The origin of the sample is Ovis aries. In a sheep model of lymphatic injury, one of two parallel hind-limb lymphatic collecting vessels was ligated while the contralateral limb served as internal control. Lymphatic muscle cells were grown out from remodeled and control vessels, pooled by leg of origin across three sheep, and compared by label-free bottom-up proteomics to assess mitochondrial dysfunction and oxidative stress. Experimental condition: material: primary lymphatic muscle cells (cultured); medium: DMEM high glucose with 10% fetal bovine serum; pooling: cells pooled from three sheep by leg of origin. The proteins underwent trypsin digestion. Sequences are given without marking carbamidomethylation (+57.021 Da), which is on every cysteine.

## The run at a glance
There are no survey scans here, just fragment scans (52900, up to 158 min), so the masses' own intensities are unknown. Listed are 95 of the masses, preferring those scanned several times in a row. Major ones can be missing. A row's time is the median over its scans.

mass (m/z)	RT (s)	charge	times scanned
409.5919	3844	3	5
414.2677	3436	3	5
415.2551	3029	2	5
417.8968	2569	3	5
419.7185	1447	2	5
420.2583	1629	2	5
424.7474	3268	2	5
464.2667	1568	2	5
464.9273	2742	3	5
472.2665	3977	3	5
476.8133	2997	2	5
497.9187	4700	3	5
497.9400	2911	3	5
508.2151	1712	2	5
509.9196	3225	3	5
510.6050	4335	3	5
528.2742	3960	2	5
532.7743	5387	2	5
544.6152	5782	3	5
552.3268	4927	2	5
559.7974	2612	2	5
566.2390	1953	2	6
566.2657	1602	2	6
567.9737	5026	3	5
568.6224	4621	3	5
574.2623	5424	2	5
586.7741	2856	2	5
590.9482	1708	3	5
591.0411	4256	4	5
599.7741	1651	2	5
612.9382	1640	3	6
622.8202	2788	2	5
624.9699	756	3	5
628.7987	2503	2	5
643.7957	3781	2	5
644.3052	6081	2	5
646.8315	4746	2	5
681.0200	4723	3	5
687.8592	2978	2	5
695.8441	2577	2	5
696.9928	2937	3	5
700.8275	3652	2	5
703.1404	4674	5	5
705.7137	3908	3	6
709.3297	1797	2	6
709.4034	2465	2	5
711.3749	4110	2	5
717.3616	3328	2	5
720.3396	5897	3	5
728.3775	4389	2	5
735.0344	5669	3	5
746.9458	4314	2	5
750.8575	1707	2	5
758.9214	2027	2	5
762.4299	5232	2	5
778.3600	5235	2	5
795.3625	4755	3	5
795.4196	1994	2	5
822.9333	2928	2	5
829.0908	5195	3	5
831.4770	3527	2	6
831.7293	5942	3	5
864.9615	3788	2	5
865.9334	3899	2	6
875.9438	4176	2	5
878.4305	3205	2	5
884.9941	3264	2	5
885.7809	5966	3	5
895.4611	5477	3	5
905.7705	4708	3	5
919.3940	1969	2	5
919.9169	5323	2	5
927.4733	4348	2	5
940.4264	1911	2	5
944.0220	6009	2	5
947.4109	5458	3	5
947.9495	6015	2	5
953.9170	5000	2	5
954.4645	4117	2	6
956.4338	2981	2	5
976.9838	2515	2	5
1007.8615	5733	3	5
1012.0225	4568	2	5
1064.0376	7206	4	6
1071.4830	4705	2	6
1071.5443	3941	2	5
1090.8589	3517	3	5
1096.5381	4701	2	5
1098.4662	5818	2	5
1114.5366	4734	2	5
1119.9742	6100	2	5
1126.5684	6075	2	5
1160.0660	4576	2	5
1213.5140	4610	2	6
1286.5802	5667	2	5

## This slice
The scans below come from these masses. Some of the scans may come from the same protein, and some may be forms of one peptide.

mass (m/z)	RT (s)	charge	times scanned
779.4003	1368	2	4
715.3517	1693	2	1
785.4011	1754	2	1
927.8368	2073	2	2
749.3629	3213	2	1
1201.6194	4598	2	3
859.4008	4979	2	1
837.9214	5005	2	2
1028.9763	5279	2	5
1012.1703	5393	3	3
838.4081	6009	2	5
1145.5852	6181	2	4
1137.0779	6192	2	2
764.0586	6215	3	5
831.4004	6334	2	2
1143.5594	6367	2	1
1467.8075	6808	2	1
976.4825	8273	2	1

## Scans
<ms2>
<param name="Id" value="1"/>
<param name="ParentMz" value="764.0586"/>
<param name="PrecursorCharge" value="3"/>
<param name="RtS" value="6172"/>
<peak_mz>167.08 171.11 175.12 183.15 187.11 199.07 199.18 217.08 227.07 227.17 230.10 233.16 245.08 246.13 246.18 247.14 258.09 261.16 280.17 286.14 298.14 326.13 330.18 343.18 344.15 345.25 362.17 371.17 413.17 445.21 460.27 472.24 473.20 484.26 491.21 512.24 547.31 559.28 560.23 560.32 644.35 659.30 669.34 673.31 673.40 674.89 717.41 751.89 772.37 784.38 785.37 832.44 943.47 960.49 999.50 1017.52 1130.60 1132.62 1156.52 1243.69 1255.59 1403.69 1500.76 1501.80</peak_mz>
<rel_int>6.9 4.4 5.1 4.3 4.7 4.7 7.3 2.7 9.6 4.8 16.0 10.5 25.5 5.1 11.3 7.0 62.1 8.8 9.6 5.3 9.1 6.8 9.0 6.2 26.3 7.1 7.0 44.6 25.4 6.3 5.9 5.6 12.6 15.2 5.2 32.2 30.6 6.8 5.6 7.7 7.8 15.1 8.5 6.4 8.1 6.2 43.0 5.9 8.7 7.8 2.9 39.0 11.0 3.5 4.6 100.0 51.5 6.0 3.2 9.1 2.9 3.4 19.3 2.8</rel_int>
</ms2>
Peak assignments: 1017.52 = y10, 258.09 = PC internal, 1130.60 = y11, 371.17 = PCI internal, 717.41 = y7, 832.44 = y8, 547.31 = y5, 344.15 = b3, 245.08 = b2, 1500.76 = y14, 230.10 = PC-CO internal, 484.26 = PCIL internal, 473.20 = b4-H2O, 246.18 = y2, 943.47 = y9-NH3, 233.16 = FL-CO internal, 227.07 = b2-H2O, 1243.69 = y12, 261.16 = FL internal, 669.34 = PCILGQ internal, 199.18 = IL-CO internal, 345.25 = y3, 362.17 = DVF internal, 247.14 = VF internal, 326.13 = b3-H2O, 673.31 = b6-H2O, 460.27 = y4, 472.24 = y9-NH3²⁺, 286.14 = N(+0.98)GI internal, 491.21 = b4, 227.17 = IL internal, 187.11 = SV internal, 999.50 = y10-H2O, 171.11 = LG internal, 960.49 = y9, 217.08 = a2
Putative peptide: EDVFLSVPCILGQN(+0.98)GISDVVK
Certainty: 0.99
Protein: Lactate dehydrogenase A (LDHA, A0AC11ENG0)

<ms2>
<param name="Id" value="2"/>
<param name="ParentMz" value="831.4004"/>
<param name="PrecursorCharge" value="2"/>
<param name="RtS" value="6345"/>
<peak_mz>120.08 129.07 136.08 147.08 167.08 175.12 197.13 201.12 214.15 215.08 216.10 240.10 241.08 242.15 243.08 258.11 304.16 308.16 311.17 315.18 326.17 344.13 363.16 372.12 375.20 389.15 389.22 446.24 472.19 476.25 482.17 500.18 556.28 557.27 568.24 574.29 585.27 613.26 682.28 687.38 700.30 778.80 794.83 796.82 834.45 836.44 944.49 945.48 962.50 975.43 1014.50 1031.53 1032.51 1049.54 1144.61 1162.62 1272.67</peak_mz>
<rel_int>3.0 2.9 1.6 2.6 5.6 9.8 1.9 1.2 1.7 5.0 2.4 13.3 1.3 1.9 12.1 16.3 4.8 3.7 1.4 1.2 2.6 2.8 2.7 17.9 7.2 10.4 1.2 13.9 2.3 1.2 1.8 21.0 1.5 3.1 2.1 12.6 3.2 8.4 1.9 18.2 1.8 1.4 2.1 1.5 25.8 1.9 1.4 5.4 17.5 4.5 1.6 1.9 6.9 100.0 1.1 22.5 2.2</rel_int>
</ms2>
Peak assignments: 1049.54 = y9, 834.45 = y7, 1162.62 = y10, 500.18 = b4, 687.38 = y6, 372.12 = b3, 962.50 = y8, 258.11 = EQ internal, 446.24 = y4, 240.10 = EQ-H2O internal, 574.29 = y5, 243.08 = b2, 389.15 = MEQ internal, 175.12 = y1, 613.26 = b5, 375.20 = y3, 1032.51 = y9-NH3, 945.48 = y8-NH3, 215.08 = a2, 304.16 = y2, 975.43 = b8, 585.27 = a5, 557.27 = y5-NH3, 120.08 = imm(F), 344.13 = a3, 363.16 = SQF internal, 216.10 = SQ internal, 472.19 = a4, 1272.67 = y11-H2O, 682.28 = b6-H2O, 1031.53 = y9-H2O, 242.15 = QI internal, 482.17 = b4-H2O, 700.30 = b6, 214.15 = QI-CO internal, 556.28 = y5-H2O, 944.49 = y8-H2O, 201.12 = IS internal, 389.22 = QFL internal, 476.25 = ISQF internal, 1144.61 = y10-H2O
Putative peptide: (-17.03)-QMEQISQFLQAAER
Certainty: 0.99
Protein: Transgelin 2 (TAGLN2, A0AC11BGJ0)

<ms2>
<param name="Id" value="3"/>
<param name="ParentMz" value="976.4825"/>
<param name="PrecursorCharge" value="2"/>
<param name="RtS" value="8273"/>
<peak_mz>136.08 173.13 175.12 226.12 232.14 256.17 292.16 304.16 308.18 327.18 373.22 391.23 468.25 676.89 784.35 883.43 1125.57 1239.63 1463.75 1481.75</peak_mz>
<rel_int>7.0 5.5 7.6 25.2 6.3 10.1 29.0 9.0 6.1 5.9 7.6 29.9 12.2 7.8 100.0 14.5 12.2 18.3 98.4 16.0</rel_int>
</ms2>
Peak assignments: 1463.75 = b13, 1239.63 = b11, 175.12 = y1, 232.14 = y2
Putative peptide: MEEVDSPIPLKHSWAGR
Certainty: 0.25
Protein: Lactate dehydrogenase A (LDHA, A0AC11ENG0), if the peptide is right

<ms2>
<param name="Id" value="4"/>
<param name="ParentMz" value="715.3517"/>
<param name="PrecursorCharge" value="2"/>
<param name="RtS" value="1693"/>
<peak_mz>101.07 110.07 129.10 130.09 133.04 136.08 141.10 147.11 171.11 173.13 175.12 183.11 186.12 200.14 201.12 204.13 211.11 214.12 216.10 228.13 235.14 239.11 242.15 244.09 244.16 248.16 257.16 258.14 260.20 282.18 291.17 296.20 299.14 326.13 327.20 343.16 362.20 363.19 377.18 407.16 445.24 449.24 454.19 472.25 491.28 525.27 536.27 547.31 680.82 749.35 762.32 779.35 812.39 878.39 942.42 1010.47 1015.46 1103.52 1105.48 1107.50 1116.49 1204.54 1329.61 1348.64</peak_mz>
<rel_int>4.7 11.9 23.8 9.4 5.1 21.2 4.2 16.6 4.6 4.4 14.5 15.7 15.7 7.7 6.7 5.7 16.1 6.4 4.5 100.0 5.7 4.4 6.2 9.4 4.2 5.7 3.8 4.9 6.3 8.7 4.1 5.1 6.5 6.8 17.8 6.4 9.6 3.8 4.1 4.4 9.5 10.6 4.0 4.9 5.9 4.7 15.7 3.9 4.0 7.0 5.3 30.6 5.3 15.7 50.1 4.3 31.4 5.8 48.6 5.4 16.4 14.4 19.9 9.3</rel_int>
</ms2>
Peak assignments: 1015.46 = y8, 129.10 = y1-H2O, 147.11 = y1, 1116.49 = y9, 183.11 = b2-H2O, 878.39 = y7, 110.07 = imm(H), 130.09 = y1-NH3, 749.35 = y6, 201.12 = b2, 260.20 = y2, 133.04 = imm(C(cam)), 296.20 = b3-H2O, 173.13 = a2, 1010.47 = b9
Putative peptide: VTLTHEEEACLK
Certainty: 0.99
Protein: Lactate dehydrogenase A (LDHA, A0AC11ENG0)

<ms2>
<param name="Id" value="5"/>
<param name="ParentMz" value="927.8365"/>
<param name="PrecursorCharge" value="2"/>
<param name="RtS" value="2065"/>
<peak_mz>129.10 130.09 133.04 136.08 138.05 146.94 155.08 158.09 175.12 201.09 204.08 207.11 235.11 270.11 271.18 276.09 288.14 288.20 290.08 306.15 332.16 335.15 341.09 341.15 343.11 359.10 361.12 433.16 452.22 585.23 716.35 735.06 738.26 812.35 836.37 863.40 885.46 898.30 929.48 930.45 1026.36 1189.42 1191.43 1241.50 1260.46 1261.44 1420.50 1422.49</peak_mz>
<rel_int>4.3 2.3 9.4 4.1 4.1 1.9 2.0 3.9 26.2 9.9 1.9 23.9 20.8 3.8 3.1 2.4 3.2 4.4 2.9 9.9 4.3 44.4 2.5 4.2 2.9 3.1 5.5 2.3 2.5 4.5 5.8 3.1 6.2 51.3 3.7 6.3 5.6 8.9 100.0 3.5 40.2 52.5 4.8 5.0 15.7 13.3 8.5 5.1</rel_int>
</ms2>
Peak assignments: 1189.42 = y9, 335.15 = y2, 1026.36 = y8, 175.12 = y1, 207.11 = a2, 235.11 = b2, 1260.46 = y10, 201.09 = AE internal, 306.15 = b3, 133.04 = imm(C(cam)), 898.30 = y6, 1420.50 = y11, 738.26 = y5, 361.12 = AEC internal, 136.08 = imm(Y), 158.09 = y1-NH3, 288.14 = b3-H2O, 343.11 = AEC-H2O internal, 290.08 = EC internal
Putative peptide: SFAECAYGACCQDCR
Certainty: 0.99
Protein: ADAM metallopeptidase domain 9 (ADAM9, A0AC11DGY3)

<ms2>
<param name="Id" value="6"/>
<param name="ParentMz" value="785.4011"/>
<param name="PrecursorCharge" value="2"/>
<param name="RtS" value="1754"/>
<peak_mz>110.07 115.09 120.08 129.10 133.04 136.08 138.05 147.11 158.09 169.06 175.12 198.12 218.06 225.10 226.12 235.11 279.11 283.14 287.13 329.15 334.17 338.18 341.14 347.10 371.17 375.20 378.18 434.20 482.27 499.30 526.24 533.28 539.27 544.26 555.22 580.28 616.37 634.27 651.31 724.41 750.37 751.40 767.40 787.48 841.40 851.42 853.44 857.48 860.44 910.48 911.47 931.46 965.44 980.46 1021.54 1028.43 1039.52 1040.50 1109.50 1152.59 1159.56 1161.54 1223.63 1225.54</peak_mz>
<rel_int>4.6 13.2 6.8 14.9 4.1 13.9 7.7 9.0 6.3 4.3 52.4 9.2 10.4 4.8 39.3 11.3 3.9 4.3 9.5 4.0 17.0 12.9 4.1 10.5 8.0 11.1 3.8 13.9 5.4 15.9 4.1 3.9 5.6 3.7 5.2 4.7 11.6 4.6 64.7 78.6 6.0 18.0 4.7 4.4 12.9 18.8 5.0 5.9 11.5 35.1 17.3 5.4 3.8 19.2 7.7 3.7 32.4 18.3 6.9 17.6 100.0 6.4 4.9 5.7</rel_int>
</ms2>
Peak assignments: 724.41 = y6, 175.12 = y1, 910.48 = y8, 1039.52 = y9, 1152.59 = y10, 499.30 = y4, 158.09 = y1-NH3, 482.27 = y4-NH3, 853.44 = y7, 1223.63 = y11, 329.15 = b4-H2O
Putative peptide: ATSSALEGEPQPQVR
Certainty: 0.90
Protein: Apoptosis inducing factor mitochondria associated 1 (AIFM1, A0AC11C3B8)

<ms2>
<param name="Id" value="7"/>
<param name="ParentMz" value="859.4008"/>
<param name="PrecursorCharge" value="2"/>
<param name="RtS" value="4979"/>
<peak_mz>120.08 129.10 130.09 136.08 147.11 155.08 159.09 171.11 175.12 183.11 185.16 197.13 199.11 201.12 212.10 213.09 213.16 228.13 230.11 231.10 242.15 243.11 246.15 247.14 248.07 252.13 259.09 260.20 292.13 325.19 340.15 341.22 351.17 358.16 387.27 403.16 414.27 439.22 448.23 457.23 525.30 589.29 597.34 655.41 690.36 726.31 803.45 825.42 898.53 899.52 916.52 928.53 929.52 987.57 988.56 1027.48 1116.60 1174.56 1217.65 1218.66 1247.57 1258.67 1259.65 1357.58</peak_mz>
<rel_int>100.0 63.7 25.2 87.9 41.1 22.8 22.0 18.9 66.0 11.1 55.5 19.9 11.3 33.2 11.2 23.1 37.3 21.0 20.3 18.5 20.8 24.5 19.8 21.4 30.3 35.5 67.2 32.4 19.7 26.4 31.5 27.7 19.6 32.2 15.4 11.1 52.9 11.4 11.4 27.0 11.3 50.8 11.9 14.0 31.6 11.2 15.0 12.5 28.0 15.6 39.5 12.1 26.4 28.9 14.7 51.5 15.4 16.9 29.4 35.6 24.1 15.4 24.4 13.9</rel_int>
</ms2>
Peak assignments: 120.08 = imm(F), 129.10 = y1-H2O, 1027.48 = y9, 147.11 = y1, 260.20 = y2, 130.09 = y1-NH3, 1174.56 = y10, 825.42 = y7
Putative peptide: MGLNQFSDMSFAELK
Certainty: 0.90
Protein: Cathepsin H (CTSH, A0AC11D7Z7)
Looks chimeric with: EPAAETEALLGMDLVR (2+), giving 175.12 = y1, 387.27 = y3, 690.36 = y6, 803.45 = y7, 987.57 = y9

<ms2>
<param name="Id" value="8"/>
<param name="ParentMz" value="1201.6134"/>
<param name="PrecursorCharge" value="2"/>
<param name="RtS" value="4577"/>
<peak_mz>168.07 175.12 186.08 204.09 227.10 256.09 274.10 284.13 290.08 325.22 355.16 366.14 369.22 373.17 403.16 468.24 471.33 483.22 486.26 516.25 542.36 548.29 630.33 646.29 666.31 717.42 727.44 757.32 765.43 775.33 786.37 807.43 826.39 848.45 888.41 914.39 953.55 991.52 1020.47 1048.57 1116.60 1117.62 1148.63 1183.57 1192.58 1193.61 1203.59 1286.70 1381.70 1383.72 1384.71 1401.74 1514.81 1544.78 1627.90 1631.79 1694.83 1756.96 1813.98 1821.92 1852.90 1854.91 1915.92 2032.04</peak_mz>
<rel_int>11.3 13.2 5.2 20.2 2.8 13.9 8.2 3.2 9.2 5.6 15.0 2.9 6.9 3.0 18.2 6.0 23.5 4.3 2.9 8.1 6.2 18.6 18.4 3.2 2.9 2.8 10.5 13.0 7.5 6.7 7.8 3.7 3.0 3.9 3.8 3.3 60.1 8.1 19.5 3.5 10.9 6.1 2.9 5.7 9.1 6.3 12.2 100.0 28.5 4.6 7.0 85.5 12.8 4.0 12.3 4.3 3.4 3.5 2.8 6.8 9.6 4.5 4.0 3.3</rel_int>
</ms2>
Peak assignments: 1286.70 = y12, 1401.74 = y13, 953.55 = y9, 471.33 = y4, 403.16 = LCE internal, 355.16 = b4-H2O, 256.09 = b3-H2O, 757.32 = b7-H2O, 1514.81 = y14, 1627.90 = y15, 1116.60 = y10, 727.44 = y7, 290.08 = CE internal, 274.10 = b3, 516.25 = LCEL internal, 1384.71 = y13-NH3, 775.33 = b7, 542.36 = y5, 468.24 = b5-H2O, 325.22 = PVK internal, 1383.72 = y13-H2O, 483.22 = PEGQA internal, 888.41 = b8, 1756.96 = y16, 646.29 = b6, 284.13 = PEG internal, 373.17 = b4, 486.26 = b5, 227.10 = PE internal
Putative peptide: DGTVLCELIN(+0.98)GLYPEGQAPVKK
Certainty: 0.99
Protein: Transgelin 2 (TAGLN2, A0AC11BGJ0)

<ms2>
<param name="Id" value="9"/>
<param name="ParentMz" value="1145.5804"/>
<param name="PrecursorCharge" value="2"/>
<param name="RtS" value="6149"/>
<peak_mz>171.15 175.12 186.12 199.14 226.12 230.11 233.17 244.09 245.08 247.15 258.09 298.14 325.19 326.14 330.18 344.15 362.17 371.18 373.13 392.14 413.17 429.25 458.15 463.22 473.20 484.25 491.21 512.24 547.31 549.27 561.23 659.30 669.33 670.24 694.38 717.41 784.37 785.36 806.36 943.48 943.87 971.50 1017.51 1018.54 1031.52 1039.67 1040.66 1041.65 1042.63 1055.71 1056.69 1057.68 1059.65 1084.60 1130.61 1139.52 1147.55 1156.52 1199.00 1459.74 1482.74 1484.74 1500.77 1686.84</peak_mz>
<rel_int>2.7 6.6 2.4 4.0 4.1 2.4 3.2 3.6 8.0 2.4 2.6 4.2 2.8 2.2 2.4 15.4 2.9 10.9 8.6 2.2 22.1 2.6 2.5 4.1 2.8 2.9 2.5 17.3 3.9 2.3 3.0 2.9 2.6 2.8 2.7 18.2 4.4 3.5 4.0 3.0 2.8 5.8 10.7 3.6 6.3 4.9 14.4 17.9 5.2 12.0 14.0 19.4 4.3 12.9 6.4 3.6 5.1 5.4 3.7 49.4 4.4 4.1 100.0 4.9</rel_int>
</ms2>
The same neutral mass as scan 1, at another charge and at about the same time. Shared peaks include scan 1's b2, b3, b4, y5, y7, y10, y11 and y14.
Peak assignments: 1500.77 = y14, 717.41 = y7, 344.15 = b3, 371.18 = PCI internal, 1017.51 = y10, 245.08 = b2, 1130.61 = y11, 1482.74 = y14-H2O, 463.22 = a4, 547.31 = y5, 943.48 = y9-NH3, 362.17 = DVF internal, 473.20 = b4-H2O, 491.21 = b4, 326.14 = b3-H2O
Putative peptide: EDVFLSVPCILGQN(+0.98)GISDVVK
Certainty: 0.90
Protein: Lactate dehydrogenase A (LDHA, A0AC11ENG0)

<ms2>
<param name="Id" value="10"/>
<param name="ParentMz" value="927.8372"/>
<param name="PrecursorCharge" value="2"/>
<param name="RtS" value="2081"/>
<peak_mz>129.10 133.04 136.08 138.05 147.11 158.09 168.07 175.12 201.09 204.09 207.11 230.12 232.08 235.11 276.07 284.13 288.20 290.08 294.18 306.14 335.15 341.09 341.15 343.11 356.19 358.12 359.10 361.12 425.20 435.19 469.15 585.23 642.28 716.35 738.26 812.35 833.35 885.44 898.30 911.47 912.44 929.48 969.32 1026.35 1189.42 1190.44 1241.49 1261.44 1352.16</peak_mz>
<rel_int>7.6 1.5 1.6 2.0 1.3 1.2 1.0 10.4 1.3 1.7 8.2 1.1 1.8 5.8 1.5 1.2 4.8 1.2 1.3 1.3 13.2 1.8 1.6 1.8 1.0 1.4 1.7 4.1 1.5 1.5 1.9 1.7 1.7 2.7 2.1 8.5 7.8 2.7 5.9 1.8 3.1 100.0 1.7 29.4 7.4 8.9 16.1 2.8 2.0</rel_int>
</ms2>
The same precursor as scan 5 and at about the same time. The peaks in common include that scan's b2, b3, y1, y2, y5, y6, y8 and y9.
Peak assignments: 1026.35 = y8, 335.15 = y2, 175.12 = y1, 1190.44 = y9 M+1, 207.11 = a2, 1189.42 = y9, 898.30 = y6, 235.11 = b2, 361.12 = AEC internal, 738.26 = y5, 343.11 = AEC-H2O internal, 969.32 = y7, 136.08 = imm(Y), 133.04 = imm(C(cam)), 435.19 = b4, 306.14 = b3, 158.09 = y1-NH3
Putative peptide: SFAECAYGACCQDCR
Certainty: 0.99
Protein: ADAM metallopeptidase domain 9 (ADAM9, A0AC11DGY3)

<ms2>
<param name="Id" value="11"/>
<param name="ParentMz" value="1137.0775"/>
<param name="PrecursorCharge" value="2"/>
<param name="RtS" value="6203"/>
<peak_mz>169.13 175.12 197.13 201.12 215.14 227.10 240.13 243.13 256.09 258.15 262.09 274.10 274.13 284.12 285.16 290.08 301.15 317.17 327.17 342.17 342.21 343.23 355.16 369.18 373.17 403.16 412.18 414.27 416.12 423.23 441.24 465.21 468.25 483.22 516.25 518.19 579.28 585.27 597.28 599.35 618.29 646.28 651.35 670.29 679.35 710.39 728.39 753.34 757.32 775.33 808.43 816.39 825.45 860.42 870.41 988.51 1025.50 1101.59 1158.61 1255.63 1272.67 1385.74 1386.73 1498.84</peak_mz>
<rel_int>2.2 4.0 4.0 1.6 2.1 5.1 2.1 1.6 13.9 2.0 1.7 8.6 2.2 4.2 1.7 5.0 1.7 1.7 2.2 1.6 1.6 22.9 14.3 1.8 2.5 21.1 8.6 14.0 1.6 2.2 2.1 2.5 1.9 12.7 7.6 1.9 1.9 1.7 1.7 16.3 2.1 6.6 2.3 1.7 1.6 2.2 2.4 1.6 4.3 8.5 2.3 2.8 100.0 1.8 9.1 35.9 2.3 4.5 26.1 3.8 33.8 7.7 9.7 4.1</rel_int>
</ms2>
Compared with scan 8, the neutral mass is about 129.07 Da lighter. The peaks in common include scan 8's b4, b6 and b7. Moved by the same mass: that scan's y13 to 1272.67 (y12 here), y14 to 1385.74 (y13 here), y15 to 1498.84 (y14 here).
Peak assignments: 825.45 = y8, 988.51 = y9, 1272.67 = y12, 1158.61 = y11, 343.23 = y3, 403.16 = LCE internal, 599.35 = y6, 355.16 = b4-H2O, 414.27 = y4, 256.09 = b3-H2O, 483.22 = PEGQA internal, 1386.73 = y13 M+1, 870.41 = b8-H2O, 412.18 = PEGQ internal, 775.33 = b7, 1385.74 = y13, 516.25 = LCEL internal, 646.28 = b6, 227.10 = PE internal, 290.08 = CE internal, 1101.59 = y10, 757.32 = b7-H2O, 284.12 = PEG internal, 1498.84 = y14, 197.13 = PV internal, 1255.63 = y12-NH3, 373.17 = b4, 728.39 = y7, 808.43 = y8-NH3, 710.39 = y7-H2O, 169.13 = PV-CO internal, 618.29 = a6, 215.14 = EL-CO internal, 240.13 = GTV-H2O internal, 258.15 = GTV internal, 468.25 = b5-H2O, 262.09 = CE-CO internal, 285.16 = ING internal, 201.12 = TV internal, 243.13 = EL internal
Putative peptide: DGTVLCELINGLYPEGQAPVK
Certainty: 0.99
Protein: Transgelin 2 (TAGLN2, A0AC11BGJ0)

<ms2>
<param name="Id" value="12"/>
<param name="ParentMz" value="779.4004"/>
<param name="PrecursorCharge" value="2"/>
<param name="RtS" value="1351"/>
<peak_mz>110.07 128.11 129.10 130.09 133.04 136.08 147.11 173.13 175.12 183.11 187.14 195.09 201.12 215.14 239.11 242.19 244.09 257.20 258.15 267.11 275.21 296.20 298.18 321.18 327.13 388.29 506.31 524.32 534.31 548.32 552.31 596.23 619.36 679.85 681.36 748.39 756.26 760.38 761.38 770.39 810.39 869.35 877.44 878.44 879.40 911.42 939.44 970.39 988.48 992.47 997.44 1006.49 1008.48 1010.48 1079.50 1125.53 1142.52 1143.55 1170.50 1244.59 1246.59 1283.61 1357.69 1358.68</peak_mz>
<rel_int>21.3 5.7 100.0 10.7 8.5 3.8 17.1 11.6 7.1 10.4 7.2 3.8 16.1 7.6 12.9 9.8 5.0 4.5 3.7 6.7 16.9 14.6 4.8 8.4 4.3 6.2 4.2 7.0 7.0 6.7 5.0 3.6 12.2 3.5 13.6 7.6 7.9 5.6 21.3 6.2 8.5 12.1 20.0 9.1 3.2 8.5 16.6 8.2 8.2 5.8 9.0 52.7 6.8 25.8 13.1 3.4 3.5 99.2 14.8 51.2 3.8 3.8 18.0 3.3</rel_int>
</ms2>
Against scan 4, the neutral mass is about 128.10 Da heavier. Shared peaks include that scan's b2, b9 and y1. Moved by the same mass: that scan's y2 to 388.29 (y3 here), y6 to 877.44 (y7 here), y7 to 1006.49 (y8 here), y8 to 1143.55 (y9 here), y9 to 1244.59 (y10 here).
Peak assignments: 129.10 = y1-H2O, 1143.55 = y9, 1006.49 = y8, 1244.59 = y10, 1010.48 = b9, 110.07 = imm(H), 877.44 = y7, 1357.69 = y11, 147.11 = y1, 275.21 = y2, 939.44 = b8, 201.12 = b2, 1170.50 = b10, 296.20 = b3-H2O, 681.36 = b6, 239.11 = TH internal, 619.36 = y5, 173.13 = a2, 130.09 = y1-NH3, 183.11 = b2-H2O, 242.19 = LK internal, 133.04 = imm(C(cam)), 810.39 = b7, 988.48 = y8-H2O, 215.14 = TL internal, 748.39 = y6, 187.14 = TL-CO internal, 524.32 = a5, 534.31 = b5-H2O, 267.11 = HE internal, 548.32 = y4, 388.29 = y3, 770.39 = precursor-H2O²⁺, 992.47 = b9-H2O, 552.31 = b5, 257.20 = y2-H2O, 1283.61 = b11, 1142.52 = a10, 1125.53 = y9-H2O
Putative peptide: VTLTHEEEACLKK
Certainty: 0.99
Protein: Lactate dehydrogenase A (LDHA, A0AC11ENG0)

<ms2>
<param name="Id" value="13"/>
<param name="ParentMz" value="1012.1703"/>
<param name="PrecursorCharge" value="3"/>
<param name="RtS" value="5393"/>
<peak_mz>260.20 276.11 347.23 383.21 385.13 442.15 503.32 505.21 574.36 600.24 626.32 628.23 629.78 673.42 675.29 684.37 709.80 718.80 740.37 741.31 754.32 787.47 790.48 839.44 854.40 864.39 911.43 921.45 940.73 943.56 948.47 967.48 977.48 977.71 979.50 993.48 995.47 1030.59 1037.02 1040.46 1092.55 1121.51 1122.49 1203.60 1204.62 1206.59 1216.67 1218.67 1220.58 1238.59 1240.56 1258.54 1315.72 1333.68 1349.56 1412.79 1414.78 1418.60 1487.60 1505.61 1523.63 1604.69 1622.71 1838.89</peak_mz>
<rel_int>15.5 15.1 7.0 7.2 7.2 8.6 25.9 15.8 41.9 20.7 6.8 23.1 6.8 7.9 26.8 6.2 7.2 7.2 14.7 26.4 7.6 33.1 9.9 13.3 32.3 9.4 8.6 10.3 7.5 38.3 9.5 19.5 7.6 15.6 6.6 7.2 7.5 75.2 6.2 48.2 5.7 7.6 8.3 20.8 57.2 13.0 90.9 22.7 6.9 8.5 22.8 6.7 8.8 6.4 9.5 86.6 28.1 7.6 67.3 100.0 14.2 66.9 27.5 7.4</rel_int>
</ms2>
Peak assignments: 1505.61 = b14-H2O, 1216.67 = y12, 1412.79 = y14, 1030.59 = y11, 1604.69 = b15-H2O, 1040.46 = b9, 574.36 = y6, 943.56 = y10, 787.47 = y8, 854.40 = b7, 1622.71 = b15, 675.29 = b12²⁺, 741.31 = b6, 503.32 = y5, 628.23 = b5, 600.24 = a5, 260.20 = y2, 1523.63 = b14, 1349.56 = b12, 1315.72 = y13, 911.43 = b8, 442.15 = b4, 673.42 = y7, 1418.60 = b13-H2O, 709.80 = b13-H2O²⁺, 383.21 = PVW internal, 718.80 = b13²⁺, 385.13 = b3, 347.23 = y3
Putative peptide: SCHGWILGEHGDSSVPVWSGVNVAGVSLK
Certainty: 0.99
Protein: Lactate dehydrogenase A (LDHA, A0AC11ENG0)

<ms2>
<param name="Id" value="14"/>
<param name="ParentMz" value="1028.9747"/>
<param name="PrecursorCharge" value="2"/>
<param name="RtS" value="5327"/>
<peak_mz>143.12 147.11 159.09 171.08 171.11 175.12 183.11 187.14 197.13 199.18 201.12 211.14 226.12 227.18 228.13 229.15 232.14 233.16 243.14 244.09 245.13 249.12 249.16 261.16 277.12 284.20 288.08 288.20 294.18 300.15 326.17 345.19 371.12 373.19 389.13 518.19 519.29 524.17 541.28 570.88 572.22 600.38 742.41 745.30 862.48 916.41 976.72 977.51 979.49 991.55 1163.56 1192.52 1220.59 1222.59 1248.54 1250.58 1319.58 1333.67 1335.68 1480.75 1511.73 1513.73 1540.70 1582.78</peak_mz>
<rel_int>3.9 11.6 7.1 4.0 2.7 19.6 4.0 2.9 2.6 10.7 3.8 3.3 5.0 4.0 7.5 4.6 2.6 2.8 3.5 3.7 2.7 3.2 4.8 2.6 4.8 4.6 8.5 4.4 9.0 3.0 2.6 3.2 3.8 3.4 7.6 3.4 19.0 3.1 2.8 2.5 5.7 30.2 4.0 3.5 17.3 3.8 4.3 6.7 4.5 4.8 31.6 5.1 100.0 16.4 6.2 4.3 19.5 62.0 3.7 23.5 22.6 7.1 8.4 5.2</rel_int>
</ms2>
Peak assignments: nothing assigned
Putative peptide: no peptide assigned

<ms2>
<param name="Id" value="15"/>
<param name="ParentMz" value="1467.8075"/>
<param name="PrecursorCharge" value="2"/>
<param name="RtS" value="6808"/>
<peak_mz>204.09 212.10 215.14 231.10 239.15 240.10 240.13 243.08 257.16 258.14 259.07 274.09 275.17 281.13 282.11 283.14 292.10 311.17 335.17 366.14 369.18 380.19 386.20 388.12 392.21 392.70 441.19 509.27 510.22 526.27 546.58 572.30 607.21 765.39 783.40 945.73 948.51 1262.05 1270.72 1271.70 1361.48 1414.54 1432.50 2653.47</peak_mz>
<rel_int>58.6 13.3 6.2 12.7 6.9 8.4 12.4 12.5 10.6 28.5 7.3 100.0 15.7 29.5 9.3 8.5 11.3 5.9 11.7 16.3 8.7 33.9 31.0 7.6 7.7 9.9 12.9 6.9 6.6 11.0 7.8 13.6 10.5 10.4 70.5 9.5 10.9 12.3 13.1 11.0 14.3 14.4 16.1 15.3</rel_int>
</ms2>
Peak assignments: nothing assigned
Putative peptide: unidentified

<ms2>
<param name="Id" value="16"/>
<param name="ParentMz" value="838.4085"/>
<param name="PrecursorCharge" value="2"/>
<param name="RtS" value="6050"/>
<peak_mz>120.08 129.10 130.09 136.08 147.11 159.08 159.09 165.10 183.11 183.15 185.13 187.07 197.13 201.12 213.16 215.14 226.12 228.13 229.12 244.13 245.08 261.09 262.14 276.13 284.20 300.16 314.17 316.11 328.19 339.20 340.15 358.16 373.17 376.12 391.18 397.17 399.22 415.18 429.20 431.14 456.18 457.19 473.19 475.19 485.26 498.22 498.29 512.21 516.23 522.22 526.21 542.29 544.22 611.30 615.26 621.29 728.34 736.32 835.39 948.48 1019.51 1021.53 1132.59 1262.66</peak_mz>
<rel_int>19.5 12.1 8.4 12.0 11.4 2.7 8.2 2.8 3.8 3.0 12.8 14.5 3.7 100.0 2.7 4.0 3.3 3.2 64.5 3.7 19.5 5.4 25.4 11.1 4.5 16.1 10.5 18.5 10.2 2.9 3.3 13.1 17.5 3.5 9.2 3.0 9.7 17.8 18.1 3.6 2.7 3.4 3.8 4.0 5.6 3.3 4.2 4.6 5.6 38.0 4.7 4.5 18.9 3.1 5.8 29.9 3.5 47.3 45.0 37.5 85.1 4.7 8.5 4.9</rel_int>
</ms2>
Peak assignments: 201.12 = a2, 1019.51 = y9, 229.12 = b2, 736.32 = y6, 835.39 = y7, 522.22 = y4, 948.48 = y8, 621.29 = y5, 262.14 = y2, 245.08 = DE internal, 544.22 = b5, 316.11 = ADE internal, 429.20 = LADE internal, 415.18 = b4, 373.17 = y3-H2O, 300.16 = b3, 187.07 = AD internal, 358.16 = DEI internal, 185.13 = LA internal, 129.10 = y1-H2O, 147.11 = y1, 314.17 = EIA internal, 328.19 = LVD internal, 399.22 = ALVD internal, 391.18 = y3, 1132.59 = y10, 130.09 = y1-NH3, 516.23 = a5, 261.09 = ME internal, 526.21 = b5-H2O, 284.20 = ALV internal, 244.13 = y2-H2O, 376.12 = MED internal, 728.34 = b7, 340.15 = DEI-H2O internal, 397.17 = b4-H2O, 213.16 = LV internal, 159.08 = AD-CO internal
Putative peptide: DLADEIALVDVMEDK
Certainty: 0.99
Protein: Lactate dehydrogenase A (LDHA, A0AC11ENG0)

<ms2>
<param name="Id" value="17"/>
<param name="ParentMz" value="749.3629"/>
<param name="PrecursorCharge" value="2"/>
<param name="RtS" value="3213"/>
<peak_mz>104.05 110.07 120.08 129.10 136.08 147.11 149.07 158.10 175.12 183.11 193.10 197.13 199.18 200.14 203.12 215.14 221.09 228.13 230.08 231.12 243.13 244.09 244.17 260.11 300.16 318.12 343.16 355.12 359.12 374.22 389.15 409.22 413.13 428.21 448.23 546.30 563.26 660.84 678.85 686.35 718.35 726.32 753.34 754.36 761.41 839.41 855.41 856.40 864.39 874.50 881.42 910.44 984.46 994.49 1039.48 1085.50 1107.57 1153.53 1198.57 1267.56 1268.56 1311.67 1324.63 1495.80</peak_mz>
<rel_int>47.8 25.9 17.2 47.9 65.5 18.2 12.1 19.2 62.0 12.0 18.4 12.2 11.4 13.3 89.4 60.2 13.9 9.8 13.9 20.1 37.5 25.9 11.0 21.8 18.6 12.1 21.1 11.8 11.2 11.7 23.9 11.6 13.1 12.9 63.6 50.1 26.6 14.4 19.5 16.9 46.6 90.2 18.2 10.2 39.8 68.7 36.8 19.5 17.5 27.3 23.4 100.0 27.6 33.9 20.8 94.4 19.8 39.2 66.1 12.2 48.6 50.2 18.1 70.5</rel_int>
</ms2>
Peak assignments: 175.12 = y1, 104.05 = imm(M), 994.49 = y8, 389.15 = b3, 881.42 = y7, 260.11 = b2, 1107.57 = y9, 753.34 = y6, 864.39 = y7-NH3, 120.08 = imm(F), 409.22 = y3
Putative peptide: MQELLQTQDFSR picked at isotope +2
Certainty: 0.90
Protein: EH domain containing 1 (EHD1, A0AC11BNE1)

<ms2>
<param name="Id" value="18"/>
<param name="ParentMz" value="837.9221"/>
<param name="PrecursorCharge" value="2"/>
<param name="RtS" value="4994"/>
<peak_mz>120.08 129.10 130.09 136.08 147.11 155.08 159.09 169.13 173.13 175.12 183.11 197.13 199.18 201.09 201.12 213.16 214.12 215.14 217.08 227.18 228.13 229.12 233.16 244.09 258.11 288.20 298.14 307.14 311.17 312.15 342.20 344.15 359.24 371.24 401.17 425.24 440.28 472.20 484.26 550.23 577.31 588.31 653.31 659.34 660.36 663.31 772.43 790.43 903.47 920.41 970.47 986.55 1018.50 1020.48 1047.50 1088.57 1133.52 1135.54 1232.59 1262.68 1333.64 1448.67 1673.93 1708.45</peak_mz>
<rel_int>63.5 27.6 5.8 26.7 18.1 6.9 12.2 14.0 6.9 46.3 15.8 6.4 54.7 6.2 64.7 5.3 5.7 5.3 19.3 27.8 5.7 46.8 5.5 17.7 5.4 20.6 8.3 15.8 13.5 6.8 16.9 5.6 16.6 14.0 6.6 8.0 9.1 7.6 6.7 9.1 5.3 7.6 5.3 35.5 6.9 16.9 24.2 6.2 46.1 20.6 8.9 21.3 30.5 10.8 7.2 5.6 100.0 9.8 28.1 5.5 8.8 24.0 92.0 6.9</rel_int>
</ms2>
Peak assignments: 1133.52 = y10, 199.18 = a2, 175.12 = y1, 903.47 = y8, 659.34 = y6, 1018.50 = y9, 1232.59 = y11, 227.18 = b2, 772.43 = y7, 1448.67 = y13, 342.20 = b3, 359.24 = y3, 1333.64 = y12, 425.24 = b4-H2O, 588.31 = y5
Putative peptide: LLDTVDDMLANDIAR
Certainty: 0.99
Protein: EH domain containing 1 (EHD1, A0AC11BNE1)

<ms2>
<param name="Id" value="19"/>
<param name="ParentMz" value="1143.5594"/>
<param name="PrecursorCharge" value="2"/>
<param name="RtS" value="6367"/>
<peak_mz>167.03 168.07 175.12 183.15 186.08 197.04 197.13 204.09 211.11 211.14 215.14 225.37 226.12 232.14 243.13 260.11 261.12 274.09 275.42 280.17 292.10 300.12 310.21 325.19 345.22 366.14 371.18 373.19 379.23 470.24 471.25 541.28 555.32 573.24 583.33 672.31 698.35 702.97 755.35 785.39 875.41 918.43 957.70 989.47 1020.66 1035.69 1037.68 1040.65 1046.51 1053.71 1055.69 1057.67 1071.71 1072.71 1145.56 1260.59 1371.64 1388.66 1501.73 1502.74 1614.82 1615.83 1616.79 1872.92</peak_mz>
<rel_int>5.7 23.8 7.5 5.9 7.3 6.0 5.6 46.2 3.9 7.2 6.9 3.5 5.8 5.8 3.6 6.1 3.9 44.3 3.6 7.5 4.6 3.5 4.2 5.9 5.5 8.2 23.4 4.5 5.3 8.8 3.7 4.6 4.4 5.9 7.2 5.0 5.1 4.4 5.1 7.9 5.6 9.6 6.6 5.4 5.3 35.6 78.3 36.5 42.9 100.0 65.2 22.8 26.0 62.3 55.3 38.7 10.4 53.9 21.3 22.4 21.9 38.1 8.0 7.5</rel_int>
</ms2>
Peak assignments: 1145.56 = y11, 1388.66 = y13, 1046.51 = y10, 1260.59 = y12, 371.18 = PLC internal, 1502.74 = y14 M+1, 1614.82 = y15, 1501.73 = y14, 1371.64 = y13-NH3, 470.24 = PLCV internal, 785.39 = b7, 175.12 = y1, 583.33 = PLCVL internal, 573.24 = b5, 232.14 = y2, 345.22 = y3, 989.47 = y9, 672.31 = b6, 373.19 = LCV internal, 300.12 = b3
Putative peptide: SDPLCVLLQDVGGGNWTELGR
Certainty: 0.99
Protein: Copine-1 (JEQ12_004598, A0A836A7W1)

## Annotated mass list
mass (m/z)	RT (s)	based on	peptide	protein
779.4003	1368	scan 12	VTLTHEEEACLKK	LDHA
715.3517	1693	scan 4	VTLTHEEEACLK	LDHA
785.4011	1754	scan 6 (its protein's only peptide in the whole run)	ATSSALEGEPQPQVR	AIFM1 (rests on one peptide)
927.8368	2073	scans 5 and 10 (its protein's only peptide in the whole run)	SFAECAYGACCQDCR	ADAM9 (rests on one peptide)
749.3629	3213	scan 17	MQELLQTQDFSR picked at isotope +2	EHD1
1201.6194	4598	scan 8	DGTVLCELIN(+0.98)GLYPEGQAPVKK	TAGLN2
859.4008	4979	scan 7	MGLNQFSDMSFAELK	CTSH
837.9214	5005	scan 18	LLDTVDDMLANDIAR	EHD1
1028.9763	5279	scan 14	unassigned	-
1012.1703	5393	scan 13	SCHGWILGEHGDSSVPVWSGVNVAGVSLK	LDHA
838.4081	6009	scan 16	DLADEIALVDVMEDK	LDHA
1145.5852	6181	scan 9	EDVFLSVPCILGQN(+0.98)GISDVVK	LDHA
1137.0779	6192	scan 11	DGTVLCELINGLYPEGQAPVK	TAGLN2
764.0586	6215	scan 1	EDVFLSVPCILGQN(+0.98)GISDVVK	LDHA
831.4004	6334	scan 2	(-17.03)-QMEQISQFLQAAER	TAGLN2
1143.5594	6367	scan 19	SDPLCVLLQDVGGGNWTELGR	Copine-1 (A0A836A7W1)
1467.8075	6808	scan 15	unassigned	-
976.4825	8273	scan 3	MEEVDSPIPLKHSWAGR (only a guess)	LDHA, if the peptide is right

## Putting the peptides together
- Scans 1, 4, 9, 12, 13 and 16: 5 peptides of Lactate dehydrogenase A (LDHA, A0AC11ENG0). These scans cover residues 134-148, 275-303 and 376-409 of its 423 residues. Scan 3 may belong here too.
- Scans 2, 8 and 11: 3 peptides of Transgelin 2 (TAGLN2, A0AC11BGJ0). These scans cover residues 150-171 and 181-194 of its 291 residues.
- Scans 17 and 18: 2 peptides of EH domain containing 1 (EHD1, A0AC11BNE1). These scans cover residues 376-387 and 395-409 of its 551 residues.